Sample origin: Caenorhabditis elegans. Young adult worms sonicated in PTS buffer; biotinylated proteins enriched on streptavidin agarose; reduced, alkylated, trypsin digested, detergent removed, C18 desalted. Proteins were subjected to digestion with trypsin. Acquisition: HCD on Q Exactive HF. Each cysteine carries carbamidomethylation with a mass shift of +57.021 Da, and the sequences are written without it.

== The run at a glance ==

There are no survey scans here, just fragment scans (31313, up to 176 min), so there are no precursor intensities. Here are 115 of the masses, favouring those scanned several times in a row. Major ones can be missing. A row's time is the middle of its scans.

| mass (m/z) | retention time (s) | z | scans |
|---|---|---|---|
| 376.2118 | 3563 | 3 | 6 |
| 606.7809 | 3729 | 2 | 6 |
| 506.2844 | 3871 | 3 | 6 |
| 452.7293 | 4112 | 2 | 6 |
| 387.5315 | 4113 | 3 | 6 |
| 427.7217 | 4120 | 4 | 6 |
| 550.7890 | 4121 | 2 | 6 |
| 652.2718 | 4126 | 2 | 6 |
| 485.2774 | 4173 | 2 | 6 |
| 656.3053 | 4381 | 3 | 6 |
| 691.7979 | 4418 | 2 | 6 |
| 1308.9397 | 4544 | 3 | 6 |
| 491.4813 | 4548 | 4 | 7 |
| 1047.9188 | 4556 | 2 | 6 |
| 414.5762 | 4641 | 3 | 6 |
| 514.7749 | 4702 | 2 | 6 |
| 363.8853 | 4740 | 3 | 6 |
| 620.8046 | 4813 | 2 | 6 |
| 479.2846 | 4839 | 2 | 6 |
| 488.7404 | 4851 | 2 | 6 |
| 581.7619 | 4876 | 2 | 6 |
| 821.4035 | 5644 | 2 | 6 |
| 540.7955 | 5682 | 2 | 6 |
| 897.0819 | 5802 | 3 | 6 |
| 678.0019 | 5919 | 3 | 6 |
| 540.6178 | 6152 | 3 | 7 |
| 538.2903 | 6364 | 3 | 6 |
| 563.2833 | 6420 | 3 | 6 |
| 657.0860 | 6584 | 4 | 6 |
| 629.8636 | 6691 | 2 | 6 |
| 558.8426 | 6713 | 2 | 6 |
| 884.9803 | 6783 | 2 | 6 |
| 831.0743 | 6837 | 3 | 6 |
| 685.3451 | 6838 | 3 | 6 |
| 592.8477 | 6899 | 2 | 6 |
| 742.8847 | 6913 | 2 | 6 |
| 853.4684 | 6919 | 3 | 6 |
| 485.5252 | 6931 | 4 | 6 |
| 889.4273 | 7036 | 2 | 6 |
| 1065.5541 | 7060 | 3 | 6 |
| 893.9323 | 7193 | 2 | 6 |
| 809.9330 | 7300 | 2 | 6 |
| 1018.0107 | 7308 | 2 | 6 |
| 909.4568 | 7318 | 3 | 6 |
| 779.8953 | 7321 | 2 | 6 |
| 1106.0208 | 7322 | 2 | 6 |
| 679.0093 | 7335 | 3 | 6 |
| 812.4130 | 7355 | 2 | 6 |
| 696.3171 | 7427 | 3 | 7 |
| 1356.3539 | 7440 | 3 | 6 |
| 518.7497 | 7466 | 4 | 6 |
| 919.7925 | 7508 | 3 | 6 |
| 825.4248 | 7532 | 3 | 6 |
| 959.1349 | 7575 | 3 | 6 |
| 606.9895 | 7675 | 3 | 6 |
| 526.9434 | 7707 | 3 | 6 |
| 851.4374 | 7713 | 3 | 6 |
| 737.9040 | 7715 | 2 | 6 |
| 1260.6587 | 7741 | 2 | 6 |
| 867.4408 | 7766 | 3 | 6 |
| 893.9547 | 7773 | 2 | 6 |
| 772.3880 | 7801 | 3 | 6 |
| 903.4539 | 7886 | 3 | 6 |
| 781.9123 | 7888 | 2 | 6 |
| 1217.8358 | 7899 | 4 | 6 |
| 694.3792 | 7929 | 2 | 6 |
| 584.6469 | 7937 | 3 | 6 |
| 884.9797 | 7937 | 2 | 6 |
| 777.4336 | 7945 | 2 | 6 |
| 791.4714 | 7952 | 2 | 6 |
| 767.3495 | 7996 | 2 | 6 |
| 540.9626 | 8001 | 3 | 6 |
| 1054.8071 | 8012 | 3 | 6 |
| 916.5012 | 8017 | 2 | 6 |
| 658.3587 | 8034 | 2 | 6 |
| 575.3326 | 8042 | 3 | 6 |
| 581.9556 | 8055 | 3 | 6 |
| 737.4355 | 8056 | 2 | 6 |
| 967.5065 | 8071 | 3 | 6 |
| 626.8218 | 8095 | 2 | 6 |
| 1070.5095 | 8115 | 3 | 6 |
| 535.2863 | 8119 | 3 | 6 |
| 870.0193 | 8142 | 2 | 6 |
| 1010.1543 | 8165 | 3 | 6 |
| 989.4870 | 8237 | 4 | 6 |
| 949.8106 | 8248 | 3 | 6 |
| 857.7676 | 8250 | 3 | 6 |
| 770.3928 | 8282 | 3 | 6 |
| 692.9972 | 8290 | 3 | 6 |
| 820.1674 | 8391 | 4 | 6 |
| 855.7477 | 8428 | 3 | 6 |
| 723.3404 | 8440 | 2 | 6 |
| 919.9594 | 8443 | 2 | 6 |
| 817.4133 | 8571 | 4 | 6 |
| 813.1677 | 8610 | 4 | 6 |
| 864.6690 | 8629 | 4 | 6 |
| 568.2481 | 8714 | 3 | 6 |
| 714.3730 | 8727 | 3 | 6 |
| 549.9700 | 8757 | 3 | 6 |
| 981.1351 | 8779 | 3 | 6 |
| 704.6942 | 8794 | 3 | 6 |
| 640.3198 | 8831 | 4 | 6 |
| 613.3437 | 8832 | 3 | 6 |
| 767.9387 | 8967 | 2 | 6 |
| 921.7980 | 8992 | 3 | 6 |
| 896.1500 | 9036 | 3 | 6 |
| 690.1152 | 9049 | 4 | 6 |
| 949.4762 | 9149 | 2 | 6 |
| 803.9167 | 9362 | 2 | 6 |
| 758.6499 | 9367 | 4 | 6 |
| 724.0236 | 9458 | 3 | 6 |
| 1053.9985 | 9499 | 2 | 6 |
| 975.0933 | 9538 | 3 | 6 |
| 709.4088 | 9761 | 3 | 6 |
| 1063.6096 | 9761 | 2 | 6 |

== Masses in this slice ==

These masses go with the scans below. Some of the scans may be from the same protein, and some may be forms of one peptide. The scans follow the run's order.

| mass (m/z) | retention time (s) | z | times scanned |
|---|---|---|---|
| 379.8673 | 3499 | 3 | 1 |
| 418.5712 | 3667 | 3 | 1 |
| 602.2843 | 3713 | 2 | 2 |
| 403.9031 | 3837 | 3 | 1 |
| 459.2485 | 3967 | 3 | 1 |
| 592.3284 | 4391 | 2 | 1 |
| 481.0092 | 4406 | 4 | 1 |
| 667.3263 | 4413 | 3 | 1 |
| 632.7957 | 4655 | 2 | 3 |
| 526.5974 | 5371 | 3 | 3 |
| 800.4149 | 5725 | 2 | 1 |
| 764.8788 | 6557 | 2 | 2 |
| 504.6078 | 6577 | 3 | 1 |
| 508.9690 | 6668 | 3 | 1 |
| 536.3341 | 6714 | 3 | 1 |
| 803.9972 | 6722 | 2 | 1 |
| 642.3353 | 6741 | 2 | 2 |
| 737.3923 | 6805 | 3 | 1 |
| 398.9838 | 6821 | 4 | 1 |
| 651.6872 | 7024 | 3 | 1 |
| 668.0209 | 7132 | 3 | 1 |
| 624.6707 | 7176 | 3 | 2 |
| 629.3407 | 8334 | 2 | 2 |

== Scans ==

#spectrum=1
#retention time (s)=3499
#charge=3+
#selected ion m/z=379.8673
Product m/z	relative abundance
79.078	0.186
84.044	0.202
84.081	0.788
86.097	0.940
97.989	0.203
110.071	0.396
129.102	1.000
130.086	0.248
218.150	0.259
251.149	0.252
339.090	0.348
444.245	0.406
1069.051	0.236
Hits: {"LHETNVPEAK": 0.90}
Interpreted peaks:
84.044: Imm-E-H2O
84.081: Imm-K-NH3
86.097: Imm-L/I
110.071: Imm-H
129.102: y1-H2O
130.086: y1-NH3
218.150: y2
251.149: b2
444.245: y4

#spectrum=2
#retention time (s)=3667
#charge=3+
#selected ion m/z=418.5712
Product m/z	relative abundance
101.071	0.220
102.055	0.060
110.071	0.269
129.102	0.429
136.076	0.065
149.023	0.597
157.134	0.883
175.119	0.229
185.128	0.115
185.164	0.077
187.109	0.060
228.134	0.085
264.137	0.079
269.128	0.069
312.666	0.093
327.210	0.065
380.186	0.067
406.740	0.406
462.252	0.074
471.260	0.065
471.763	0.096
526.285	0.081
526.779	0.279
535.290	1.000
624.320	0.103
Hits: {"ALQEPTSRPVR": 0.90}
Interpreted peaks:
101.071: Imm-Q
102.055: Imm-E
157.134: a2
175.119: y1
185.128: b2
406.740: y7 2+
462.252: y8-H2O 2+
471.260: y8 2+
526.285: y9-H2O 2+
526.779: y9-NH3 2+
535.290: y9 2+

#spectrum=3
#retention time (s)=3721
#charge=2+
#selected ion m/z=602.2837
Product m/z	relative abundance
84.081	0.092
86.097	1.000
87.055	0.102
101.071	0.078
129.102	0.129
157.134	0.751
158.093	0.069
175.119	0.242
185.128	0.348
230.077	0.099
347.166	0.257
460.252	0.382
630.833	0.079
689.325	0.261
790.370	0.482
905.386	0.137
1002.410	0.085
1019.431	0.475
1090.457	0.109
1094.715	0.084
Hits: {"LANDTNDIGDR": 0.99}
Interpreted peaks:
86.097: Imm-L/I
87.055: Imm-N
157.134: a2
158.093: y1-NH3
175.119: y1
185.128: b2
230.077: internal-ND
347.166: y3
460.252: y4
689.325: y6
790.370: y7
905.386: y8
1002.410: y9-NH3
1019.431: y9
1090.457: y10

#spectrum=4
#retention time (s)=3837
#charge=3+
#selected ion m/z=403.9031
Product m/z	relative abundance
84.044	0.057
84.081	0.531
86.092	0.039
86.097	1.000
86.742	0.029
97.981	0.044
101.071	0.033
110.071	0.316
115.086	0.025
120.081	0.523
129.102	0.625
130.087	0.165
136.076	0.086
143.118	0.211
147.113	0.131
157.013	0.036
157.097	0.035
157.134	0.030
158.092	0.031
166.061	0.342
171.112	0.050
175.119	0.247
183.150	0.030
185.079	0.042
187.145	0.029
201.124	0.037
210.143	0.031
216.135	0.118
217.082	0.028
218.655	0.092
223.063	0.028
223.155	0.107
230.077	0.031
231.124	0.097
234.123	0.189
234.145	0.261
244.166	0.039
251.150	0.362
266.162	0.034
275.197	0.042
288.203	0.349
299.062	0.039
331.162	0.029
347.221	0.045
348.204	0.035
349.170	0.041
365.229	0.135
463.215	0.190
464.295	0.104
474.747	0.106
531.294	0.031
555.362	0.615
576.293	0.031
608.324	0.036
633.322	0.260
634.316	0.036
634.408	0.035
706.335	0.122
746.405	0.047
Hits: {"KHVVLGINDSK": 0.99}
Interpreted peaks:
84.081: Imm-K-NH3
86.097: Imm-L/I
110.071: Imm-H
129.102: y1-H2O
130.087: y1-NH3
147.113: y1
216.135: y2-H2O
234.145: y2
266.162: b2
331.162: y3-H2O
347.221: b3-H2O
348.204: b3-NH3
349.170: y3
365.229: b3
463.215: y4
464.295: b4
576.293: y5
633.322: y6
634.408: b6
746.405: y7

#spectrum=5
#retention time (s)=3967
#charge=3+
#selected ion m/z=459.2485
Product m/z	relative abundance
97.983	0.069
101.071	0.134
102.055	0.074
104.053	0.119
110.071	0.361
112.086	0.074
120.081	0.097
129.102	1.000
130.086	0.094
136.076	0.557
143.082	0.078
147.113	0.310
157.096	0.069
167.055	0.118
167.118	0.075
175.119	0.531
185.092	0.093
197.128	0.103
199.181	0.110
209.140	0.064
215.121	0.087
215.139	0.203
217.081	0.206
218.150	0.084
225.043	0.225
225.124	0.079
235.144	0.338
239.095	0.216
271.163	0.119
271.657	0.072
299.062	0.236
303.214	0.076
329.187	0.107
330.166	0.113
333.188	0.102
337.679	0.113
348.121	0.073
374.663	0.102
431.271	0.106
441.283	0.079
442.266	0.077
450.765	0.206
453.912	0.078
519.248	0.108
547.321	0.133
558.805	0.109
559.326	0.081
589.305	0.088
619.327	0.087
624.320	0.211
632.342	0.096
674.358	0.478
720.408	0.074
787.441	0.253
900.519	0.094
Hits: {"KMSELLDQQKR": 0.99}
Interpreted peaks:
101.071: Imm-Q
102.055: Imm-E
104.053: Imm-M
112.086: Imm-R-NH3
175.119: y1
271.657: y4-NH3 2+
303.214: y2
330.166: internal-SEL
337.679: y5 2+
348.121: internal-MSE
431.271: y3
450.765: y7 2+
558.805: y9 2+
559.326: y4
589.305: b5
624.320: y10 2+
674.358: y5
787.441: y6
900.519: y7

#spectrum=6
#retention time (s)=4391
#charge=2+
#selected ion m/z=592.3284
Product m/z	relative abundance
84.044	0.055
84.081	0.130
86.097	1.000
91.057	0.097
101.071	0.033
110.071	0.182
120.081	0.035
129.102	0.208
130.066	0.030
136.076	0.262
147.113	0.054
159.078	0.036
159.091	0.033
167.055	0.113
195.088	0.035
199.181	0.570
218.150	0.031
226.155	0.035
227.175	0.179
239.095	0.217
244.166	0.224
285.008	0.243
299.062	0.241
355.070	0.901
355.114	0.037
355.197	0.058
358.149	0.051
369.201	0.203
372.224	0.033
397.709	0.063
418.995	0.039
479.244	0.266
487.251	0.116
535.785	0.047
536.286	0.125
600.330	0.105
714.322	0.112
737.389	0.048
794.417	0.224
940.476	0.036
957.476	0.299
Hits: {"ILYGHLDQPK": 0.99}
Interpreted peaks:
84.044: Imm-Q-NH3
84.081: Imm-K-NH3
86.097: Imm-L/I
101.071: Imm-Q
110.071: Imm-H
129.102: y1-H2O
136.076: Imm-Y
147.113: y1
195.088: internal-GH
199.181: a2
226.155: y2-H2O
227.175: b2
244.166: y2
355.197: y3-NH3
358.149: internal-YGH
369.201: y6 2+
372.224: y3
397.709: y7 2+
479.244: y8 2+
487.251: y4
535.785: y9 2+
600.330: y5
737.389: y6
794.417: y7
940.476: b8
957.476: y8

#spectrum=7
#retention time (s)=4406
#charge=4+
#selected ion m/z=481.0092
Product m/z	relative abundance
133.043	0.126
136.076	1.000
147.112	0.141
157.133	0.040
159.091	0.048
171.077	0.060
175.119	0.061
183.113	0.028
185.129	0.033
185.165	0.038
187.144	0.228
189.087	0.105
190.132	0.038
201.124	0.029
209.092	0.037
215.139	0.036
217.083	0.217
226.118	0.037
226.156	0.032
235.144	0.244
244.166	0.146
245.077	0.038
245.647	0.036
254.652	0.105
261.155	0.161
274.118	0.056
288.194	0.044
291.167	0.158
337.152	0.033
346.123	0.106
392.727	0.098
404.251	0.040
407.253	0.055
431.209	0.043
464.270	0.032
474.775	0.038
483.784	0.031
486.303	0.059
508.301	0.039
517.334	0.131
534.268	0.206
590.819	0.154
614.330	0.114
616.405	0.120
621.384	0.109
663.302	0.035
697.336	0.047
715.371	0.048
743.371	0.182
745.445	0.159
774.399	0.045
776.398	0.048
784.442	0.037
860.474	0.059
Hits: {"RLHTLYVTYCQNKPK": 0.99}
Interpreted peaks:
133.043: Imm-C(cam)
136.076: Imm-Y
147.112: y1
226.156: y2-H2O
235.144: y4-NH3 2+
244.166: y2
245.647: b4-H2O 2+
254.652: b4 2+
392.727: b6 2+
407.253: b3
483.784: b8-H2O 2+
486.303: y4
508.301: b4
621.384: b5
774.399: y6
784.442: b6

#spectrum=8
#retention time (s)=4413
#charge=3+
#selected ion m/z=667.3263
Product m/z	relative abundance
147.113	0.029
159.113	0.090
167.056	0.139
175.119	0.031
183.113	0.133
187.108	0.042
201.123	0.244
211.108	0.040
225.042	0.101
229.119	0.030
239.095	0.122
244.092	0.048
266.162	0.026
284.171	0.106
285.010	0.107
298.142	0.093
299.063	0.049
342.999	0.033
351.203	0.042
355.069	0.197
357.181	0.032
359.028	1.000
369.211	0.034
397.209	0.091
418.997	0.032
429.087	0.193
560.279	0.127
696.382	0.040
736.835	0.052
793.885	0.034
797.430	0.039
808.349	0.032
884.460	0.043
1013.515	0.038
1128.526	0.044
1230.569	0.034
Hits: {"EVSVINETDESTGNQIHK": 0.99}
Interpreted peaks:
147.113: y1
201.123: a2
211.108: b2-H2O
229.119: b2
266.162: y2-H2O
284.171: y2
298.142: b3-H2O
397.209: b4-H2O
696.382: y6
736.835: y13 2+
797.430: y7
884.460: y8
1013.515: y9
1128.526: y10

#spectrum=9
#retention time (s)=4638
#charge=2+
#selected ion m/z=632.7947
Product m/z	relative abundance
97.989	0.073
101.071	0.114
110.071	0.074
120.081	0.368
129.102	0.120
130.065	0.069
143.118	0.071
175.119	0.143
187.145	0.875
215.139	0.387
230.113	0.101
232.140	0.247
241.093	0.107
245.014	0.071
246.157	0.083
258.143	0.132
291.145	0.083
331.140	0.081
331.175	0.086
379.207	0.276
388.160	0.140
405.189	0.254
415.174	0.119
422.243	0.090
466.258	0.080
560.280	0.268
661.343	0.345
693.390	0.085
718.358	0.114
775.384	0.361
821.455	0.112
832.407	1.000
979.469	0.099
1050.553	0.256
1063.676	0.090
Hits: {"GGGGGFGGGPGQFGR": 0.99}
Interpreted peaks:
101.071: Imm-Q
120.081: Imm-F
175.119: y1
232.140: y2
379.207: y3
415.174: b6-H2O
661.343: y6
718.358: y7
775.384: y8
832.407: y9
979.469: y10

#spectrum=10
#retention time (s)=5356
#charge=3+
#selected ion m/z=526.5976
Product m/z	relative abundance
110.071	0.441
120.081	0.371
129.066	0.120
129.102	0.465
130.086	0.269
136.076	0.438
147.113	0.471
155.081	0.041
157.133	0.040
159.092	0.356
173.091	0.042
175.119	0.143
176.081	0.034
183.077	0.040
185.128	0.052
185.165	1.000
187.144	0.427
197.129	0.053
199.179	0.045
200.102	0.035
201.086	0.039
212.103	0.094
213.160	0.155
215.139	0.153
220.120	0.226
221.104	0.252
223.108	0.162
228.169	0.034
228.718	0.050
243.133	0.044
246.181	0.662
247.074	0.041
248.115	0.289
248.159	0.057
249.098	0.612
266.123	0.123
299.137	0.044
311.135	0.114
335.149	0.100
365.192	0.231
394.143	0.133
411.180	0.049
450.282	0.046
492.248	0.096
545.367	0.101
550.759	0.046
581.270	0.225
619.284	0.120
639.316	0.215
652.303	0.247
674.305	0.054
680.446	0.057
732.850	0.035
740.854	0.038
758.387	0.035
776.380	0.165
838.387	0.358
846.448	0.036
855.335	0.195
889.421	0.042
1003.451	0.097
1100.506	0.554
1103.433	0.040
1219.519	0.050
Hits: {"LVQHPNSYFMDVK": 0.99}
Interpreted peaks:
110.071: Imm-H
120.081: Imm-F
129.102: y1-H2O
130.086: y1-NH3
136.076: Imm-Y
147.113: y1
185.165: a2
212.103: internal-PN
213.160: b2
228.169: y2-H2O
246.181: y2
247.074: internal-MD
266.123: internal-QH
299.137: internal-PNS
365.192: internal-VQH
394.143: internal-FMD
492.248: y4
550.759: y9 2+
619.284: y10 2+
639.316: y5
674.305: y11-H2O 2+
732.850: y12 2+
758.387: b7-H2O
1003.451: y8
1100.506: y9

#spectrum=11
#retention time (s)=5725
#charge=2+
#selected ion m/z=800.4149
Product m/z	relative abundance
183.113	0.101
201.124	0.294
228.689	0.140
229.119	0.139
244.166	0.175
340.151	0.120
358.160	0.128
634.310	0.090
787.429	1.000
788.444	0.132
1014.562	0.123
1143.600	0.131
Hits: {"EVEVENIPTEVSVR": 0.90}
Interpreted peaks:
201.124: a2
229.119: b2
340.151: b3-H2O
358.160: b3
787.429: y7
1014.562: y9
1143.600: y10

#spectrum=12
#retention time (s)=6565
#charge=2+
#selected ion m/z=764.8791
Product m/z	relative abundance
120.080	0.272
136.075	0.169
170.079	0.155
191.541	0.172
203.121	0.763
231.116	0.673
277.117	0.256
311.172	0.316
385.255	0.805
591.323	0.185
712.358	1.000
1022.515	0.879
Hits: {"MVFEPNVPDDPLR": 0.90}
Interpreted peaks:
120.080: Imm-F
203.121: a2
231.116: b2
277.117: internal-FE
311.172: internal-PNV
385.255: y3
712.358: y6
1022.515: y9

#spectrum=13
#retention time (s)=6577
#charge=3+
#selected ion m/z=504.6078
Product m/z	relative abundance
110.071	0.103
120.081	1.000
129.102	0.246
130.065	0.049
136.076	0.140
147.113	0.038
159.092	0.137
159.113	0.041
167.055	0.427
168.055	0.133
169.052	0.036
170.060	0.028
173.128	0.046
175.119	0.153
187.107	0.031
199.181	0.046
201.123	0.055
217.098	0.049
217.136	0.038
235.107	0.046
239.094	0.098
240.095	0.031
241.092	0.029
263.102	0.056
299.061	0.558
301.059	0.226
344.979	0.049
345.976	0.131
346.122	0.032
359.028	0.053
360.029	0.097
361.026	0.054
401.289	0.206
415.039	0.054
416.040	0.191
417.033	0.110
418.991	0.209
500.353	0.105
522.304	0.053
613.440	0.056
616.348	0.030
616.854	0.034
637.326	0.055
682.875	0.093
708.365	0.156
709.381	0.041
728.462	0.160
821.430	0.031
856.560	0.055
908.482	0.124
Hits: {"FDETYKDLVLIR": 0.99}
Interpreted peaks:
120.081: Imm-F
136.076: Imm-Y
175.119: y1
235.107: a2
263.102: b2
346.122: internal-DET
401.289: y3
500.353: y4
613.440: y5
616.854: y10-NH3 2+
682.875: y11 2+
728.462: y6
856.560: y7

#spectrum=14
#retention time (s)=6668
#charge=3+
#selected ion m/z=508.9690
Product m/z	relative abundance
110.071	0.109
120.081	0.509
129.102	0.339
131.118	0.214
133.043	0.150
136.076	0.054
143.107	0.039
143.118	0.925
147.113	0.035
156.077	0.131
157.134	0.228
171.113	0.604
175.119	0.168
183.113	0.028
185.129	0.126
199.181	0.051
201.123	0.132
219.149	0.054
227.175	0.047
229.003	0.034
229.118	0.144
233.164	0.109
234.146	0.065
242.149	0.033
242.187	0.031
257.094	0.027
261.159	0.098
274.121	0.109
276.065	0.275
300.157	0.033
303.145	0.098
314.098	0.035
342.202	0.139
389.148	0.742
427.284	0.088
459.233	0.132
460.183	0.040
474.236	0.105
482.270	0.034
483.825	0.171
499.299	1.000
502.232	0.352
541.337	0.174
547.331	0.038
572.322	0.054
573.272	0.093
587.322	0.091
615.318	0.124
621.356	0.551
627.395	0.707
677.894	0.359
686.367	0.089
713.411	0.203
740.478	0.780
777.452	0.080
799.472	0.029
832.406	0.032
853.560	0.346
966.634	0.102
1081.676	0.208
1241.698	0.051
Hits: {"VALCDLLIKPVQR": 0.99}
Interpreted peaks:
133.043: Imm-C(cam)
143.118: a2
157.134: internal-AL-CO
171.113: b2
175.119: y1
185.129: internal-AL
199.181: internal-LL-CO
201.123: internal-DL-CO
227.175: internal-LL
229.118: internal-DL
242.187: internal-IK
274.121: internal-LC
276.065: internal-CD
342.202: internal-DLL
389.148: internal-LCD
427.284: y7 2+
460.183: internal-ALCD
482.270: y4-NH3
483.825: y8 2+
499.299: y4
502.232: internal-LCDL
541.337: y9 2+
621.356: y10 2+
627.395: y5
677.894: y11 2+
713.411: y12 2+
740.478: y6
853.560: y7
966.634: y8
1081.676: y9
1241.698: y10

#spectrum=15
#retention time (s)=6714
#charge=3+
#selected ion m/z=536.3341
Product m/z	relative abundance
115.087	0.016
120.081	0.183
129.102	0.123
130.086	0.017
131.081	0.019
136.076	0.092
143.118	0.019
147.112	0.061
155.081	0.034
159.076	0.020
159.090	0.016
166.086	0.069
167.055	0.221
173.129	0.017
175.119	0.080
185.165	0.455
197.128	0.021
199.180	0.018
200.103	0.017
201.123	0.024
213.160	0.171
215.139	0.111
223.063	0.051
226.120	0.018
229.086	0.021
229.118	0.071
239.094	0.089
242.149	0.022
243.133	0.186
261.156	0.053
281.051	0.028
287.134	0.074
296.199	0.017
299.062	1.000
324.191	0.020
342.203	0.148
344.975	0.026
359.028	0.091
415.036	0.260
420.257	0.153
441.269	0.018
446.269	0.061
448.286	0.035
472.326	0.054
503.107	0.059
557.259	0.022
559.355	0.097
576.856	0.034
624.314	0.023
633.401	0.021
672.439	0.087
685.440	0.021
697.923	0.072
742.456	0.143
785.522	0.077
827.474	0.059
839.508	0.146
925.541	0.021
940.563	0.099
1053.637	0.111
Hits: {"LVELVILDRPVVNK": 0.99}
Interpreted peaks:
129.102: y1-H2O
130.086: y1-NH3
131.081: y2 2+
147.112: y1
185.165: a2
213.160: b2
261.156: y2
296.199: internal-PVV
324.191: b3-H2O
342.203: b3
441.269: internal-VELV
576.856: y10 2+
633.401: y11 2+
697.923: y12 2+
827.474: y7
940.563: y8
1053.637: y9

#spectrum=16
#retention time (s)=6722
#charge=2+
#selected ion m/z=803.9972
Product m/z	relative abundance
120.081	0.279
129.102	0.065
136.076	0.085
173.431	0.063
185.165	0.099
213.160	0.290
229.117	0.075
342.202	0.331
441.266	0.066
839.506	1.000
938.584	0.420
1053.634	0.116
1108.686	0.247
The same neutral mass as scan 15, at another charge and at about the same time. Shared peaks include that scan's b2, b3 and y9.
Hits: {"LVELVILDRPVVNK": 0.60}
Interpreted peaks:
129.102: y1-H2O
185.165: a2
213.160: b2
342.202: b3
1053.634: y9

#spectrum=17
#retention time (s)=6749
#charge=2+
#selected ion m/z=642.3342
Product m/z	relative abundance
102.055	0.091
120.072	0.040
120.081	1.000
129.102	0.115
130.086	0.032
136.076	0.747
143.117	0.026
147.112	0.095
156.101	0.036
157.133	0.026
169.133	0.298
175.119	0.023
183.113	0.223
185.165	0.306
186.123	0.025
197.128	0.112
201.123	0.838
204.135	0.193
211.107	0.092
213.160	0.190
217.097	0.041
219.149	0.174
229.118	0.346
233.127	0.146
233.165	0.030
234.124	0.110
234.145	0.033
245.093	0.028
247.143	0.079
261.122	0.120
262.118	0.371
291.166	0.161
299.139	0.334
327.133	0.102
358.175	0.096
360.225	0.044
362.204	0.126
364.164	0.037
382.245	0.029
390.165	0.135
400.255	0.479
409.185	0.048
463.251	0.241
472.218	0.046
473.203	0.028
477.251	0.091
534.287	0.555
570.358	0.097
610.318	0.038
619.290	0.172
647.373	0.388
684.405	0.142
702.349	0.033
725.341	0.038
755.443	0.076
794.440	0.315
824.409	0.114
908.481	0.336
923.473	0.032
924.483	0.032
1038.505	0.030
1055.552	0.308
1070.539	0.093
Hits: {"EVFNFLATAGSK": 0.99}
Interpreted peaks:
102.055: a1
120.081: Imm-F
129.102: y1-H2O
130.086: y1-NH3
147.112: y1
201.123: a2
211.107: b2-H2O
219.149: internal-VF-CO
229.118: b2
234.124: internal-FN-CO
234.145: y2
247.143: internal-VF
262.118: internal-FN
291.166: y3
358.175: b3-H2O
362.204: y4
409.185: internal-FNF
463.251: y5
472.218: b4-H2O
473.203: b4-NH3
534.287: y6
619.290: b5-H2O
647.373: y7
794.440: y8
908.481: y9
1055.552: y10
Probable second peptide in the scan: YYPVPYESGLANGLPVGK, 3+, precursor 642.00. Ions: y2 204.135, b2 327.133, y4 400.255, y6 570.358, y7 684.405, y8 755.443

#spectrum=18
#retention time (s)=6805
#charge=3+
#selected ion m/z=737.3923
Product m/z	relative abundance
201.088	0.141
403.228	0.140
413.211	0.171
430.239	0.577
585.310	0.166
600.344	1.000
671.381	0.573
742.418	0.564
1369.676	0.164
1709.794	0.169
Hits: {"ATQYVHQLIDAEVAAGIPASR": 0.90}
Interpreted peaks:
201.088: internal-AE
413.211: y4-NH3
430.239: y4
600.344: y6
671.381: y7
742.418: y8
1369.676: b12

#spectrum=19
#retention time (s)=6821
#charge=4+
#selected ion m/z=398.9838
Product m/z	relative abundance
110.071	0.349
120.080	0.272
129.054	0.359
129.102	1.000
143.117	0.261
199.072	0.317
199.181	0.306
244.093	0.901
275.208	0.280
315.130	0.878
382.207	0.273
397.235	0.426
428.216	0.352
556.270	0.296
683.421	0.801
Hits: {"QDALQLLQSAIHKK": 0.90}
Interpreted peaks:
110.071: Imm-H
129.102: y1-H2O
244.093: b2
275.208: y2
315.130: b3
397.235: y7-H2O 2+
428.216: b4
556.270: b5
683.421: y6

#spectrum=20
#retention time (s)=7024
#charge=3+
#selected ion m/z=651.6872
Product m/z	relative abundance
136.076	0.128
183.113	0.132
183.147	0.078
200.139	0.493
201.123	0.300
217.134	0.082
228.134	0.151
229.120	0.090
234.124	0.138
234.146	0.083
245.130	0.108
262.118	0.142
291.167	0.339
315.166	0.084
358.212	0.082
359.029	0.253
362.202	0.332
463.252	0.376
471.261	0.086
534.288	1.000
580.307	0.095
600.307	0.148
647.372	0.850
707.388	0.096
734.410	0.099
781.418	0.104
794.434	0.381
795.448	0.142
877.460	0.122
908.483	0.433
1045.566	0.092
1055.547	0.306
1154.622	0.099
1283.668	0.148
Relative to scan 17, this peptide measures about 669.39 Da heavier. The peaks in common include scan 17's y3, y4, y5, y6, y7, y8, y9 and y10.
Hits: {"AKDLNKEVFNFLATAGSK": 0.99}
Interpreted peaks:
183.113: b2-NH3
200.139: b2
201.123: internal-DL-CO
228.134: internal-LN
229.120: internal-DL
234.124: internal-FN-CO
234.146: y2
262.118: internal-FN
291.167: y3
315.166: b3
362.202: y4
463.252: y5
534.288: y6
580.307: b10 2+
647.372: y7
781.418: b7-H2O
794.434: y8
877.460: y16 2+
908.483: y9
1045.566: b9
1055.547: y10
1154.622: y11
1283.668: y12

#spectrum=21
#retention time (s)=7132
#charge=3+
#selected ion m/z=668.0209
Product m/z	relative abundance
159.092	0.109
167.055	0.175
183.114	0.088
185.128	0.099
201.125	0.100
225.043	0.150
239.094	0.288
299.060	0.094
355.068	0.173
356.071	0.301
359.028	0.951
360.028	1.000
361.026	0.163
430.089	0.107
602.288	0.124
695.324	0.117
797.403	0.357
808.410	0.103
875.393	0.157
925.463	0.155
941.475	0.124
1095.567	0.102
Hits: {"QHNFPALVGLQYATESVK": 0.90}
Interpreted peaks:
695.324: b6
797.403: y7
808.410: b7
925.463: y8
1095.567: y10

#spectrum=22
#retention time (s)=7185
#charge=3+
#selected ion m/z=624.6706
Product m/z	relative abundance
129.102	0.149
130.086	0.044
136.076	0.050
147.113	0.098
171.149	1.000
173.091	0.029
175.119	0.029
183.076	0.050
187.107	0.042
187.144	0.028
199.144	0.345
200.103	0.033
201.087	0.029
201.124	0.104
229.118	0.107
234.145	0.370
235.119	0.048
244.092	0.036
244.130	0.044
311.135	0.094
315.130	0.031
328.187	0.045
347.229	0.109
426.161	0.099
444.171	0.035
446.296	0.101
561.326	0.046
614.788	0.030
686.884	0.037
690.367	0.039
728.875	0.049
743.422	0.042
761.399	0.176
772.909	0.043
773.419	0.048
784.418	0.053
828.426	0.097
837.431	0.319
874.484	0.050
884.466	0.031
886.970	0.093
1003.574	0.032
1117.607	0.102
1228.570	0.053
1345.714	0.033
Hits: {"VVEAQDIDKIAEDVISK": 0.99}
Interpreted peaks:
129.102: y1-H2O
130.086: y1-NH3
147.113: y1
171.149: a2
173.091: internal-EA-CO
183.076: internal-EA-H2O
199.144: b2
200.103: internal-AQ
201.087: internal-EA
201.124: internal-IS
229.118: internal-VE
234.145: y2
244.092: internal-QD
244.130: internal-DK
315.130: internal-AQD
328.187: b3
347.229: y3
444.171: internal-EAQD
446.296: y4
561.326: y5
690.367: y6
728.875: y13-NH3 2+
761.399: y7
772.909: y14 2+
828.426: y15-H2O 2+
837.431: y15 2+
874.484: y8
886.970: y16 2+
1117.607: y10
1345.714: y12

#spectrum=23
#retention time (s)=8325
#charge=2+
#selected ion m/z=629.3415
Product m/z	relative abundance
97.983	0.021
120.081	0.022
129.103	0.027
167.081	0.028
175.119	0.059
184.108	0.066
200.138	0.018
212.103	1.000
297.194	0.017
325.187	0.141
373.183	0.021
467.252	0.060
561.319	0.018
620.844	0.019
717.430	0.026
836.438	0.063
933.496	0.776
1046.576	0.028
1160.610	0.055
Hits: no confident match

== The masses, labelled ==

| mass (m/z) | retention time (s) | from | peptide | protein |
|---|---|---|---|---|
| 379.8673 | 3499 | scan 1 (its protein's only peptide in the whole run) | LHETNVPEAK | acl-5 (rests on one peptide) |
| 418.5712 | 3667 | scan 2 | ALQEPTSRPVR | gcn-1 |
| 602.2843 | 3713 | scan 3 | LANDTNDIGDR | gcn-1 |
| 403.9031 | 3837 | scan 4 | KHVVLGINDSK | nol-56 |
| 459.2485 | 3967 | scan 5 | KMSELLDQQKR | unc-73 |
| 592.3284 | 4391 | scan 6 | ILYGHLDQPK | aco-2 |
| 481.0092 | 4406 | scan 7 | RLHTLYVTYCQNKPK | unc-73 |
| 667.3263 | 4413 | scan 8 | EVSVINETDESTGNQIHK | ATP synthase mitochondrial F1 complex assembly factor 2 (Q9U2U3) |
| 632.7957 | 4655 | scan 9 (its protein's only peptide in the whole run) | GGGGGFGGGPGQFGR | fipr-21 (rests on one peptide) |
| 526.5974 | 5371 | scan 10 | LVQHPNSYFMDVK | rps-27 |
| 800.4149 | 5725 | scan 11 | EVEVENIPTEVSVR | tap-1 |
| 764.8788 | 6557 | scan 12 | MVFEPNVPDDPLR | unc-73 |
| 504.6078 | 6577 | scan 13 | FDETYKDLVLIR | gcn-1 |
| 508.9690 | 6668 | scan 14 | VALCDLLIKPVQR | unc-73 |
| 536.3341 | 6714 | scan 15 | LVELVILDRPVVNK | gcn-1 |
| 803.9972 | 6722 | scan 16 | LVELVILDRPVVNK (uncertain) | gcn-1, if the peptide is right |
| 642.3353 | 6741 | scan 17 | EVFNFLATAGSK | aco-2 |
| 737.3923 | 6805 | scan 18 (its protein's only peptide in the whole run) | ATQYVHQLIDAEVAAGIPASR | ath-1 (rests on one peptide) |
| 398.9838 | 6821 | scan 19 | QDALQLLQSAIHKK | gcn-1 |
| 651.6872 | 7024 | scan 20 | AKDLNKEVFNFLATAGSK | aco-2 |
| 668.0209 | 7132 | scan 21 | QHNFPALVGLQYATESVK | ATP synthase mitochondrial F1 complex assembly factor 2 (Q9U2U3) |
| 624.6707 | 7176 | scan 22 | VVEAQDIDKIAEDVISK | gcn-1 |
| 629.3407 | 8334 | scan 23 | unlabelled | - |

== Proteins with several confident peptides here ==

- Scans 2, 3, 13, 15, 19 and 22: 6 peptides of TOG domain-containing protein (gcn-1, B3CJ34). These scans cover residues 375-391, 533-546, 984-997, 1039-1049, 1174-1185 and 2319-2329 of its 2634 residues. Scan 16 may belong here too.
- Scans 5, 7, 12 and 14: 4 peptides of Triple functional domain protein (unc-73, H2KYM4). These scans cover residues 329-343, 368-380, 500-512 and 542-552 of its 923 residues.
- Scans 6, 17 and 20: 3 peptides of Probable aconitate hydratase, mitochondrial (aco-2, P34455). These scans cover residues 66-75 and 140-157 of its 777 residues.
- Scans 8 and 21: 2 peptides of ATP synthase mitochondrial F1 complex assembly factor 2 (CELE_Y116A8C.27, Q9U2U3). These scans cover residues 29-46 and 182-199 of its 269 residues.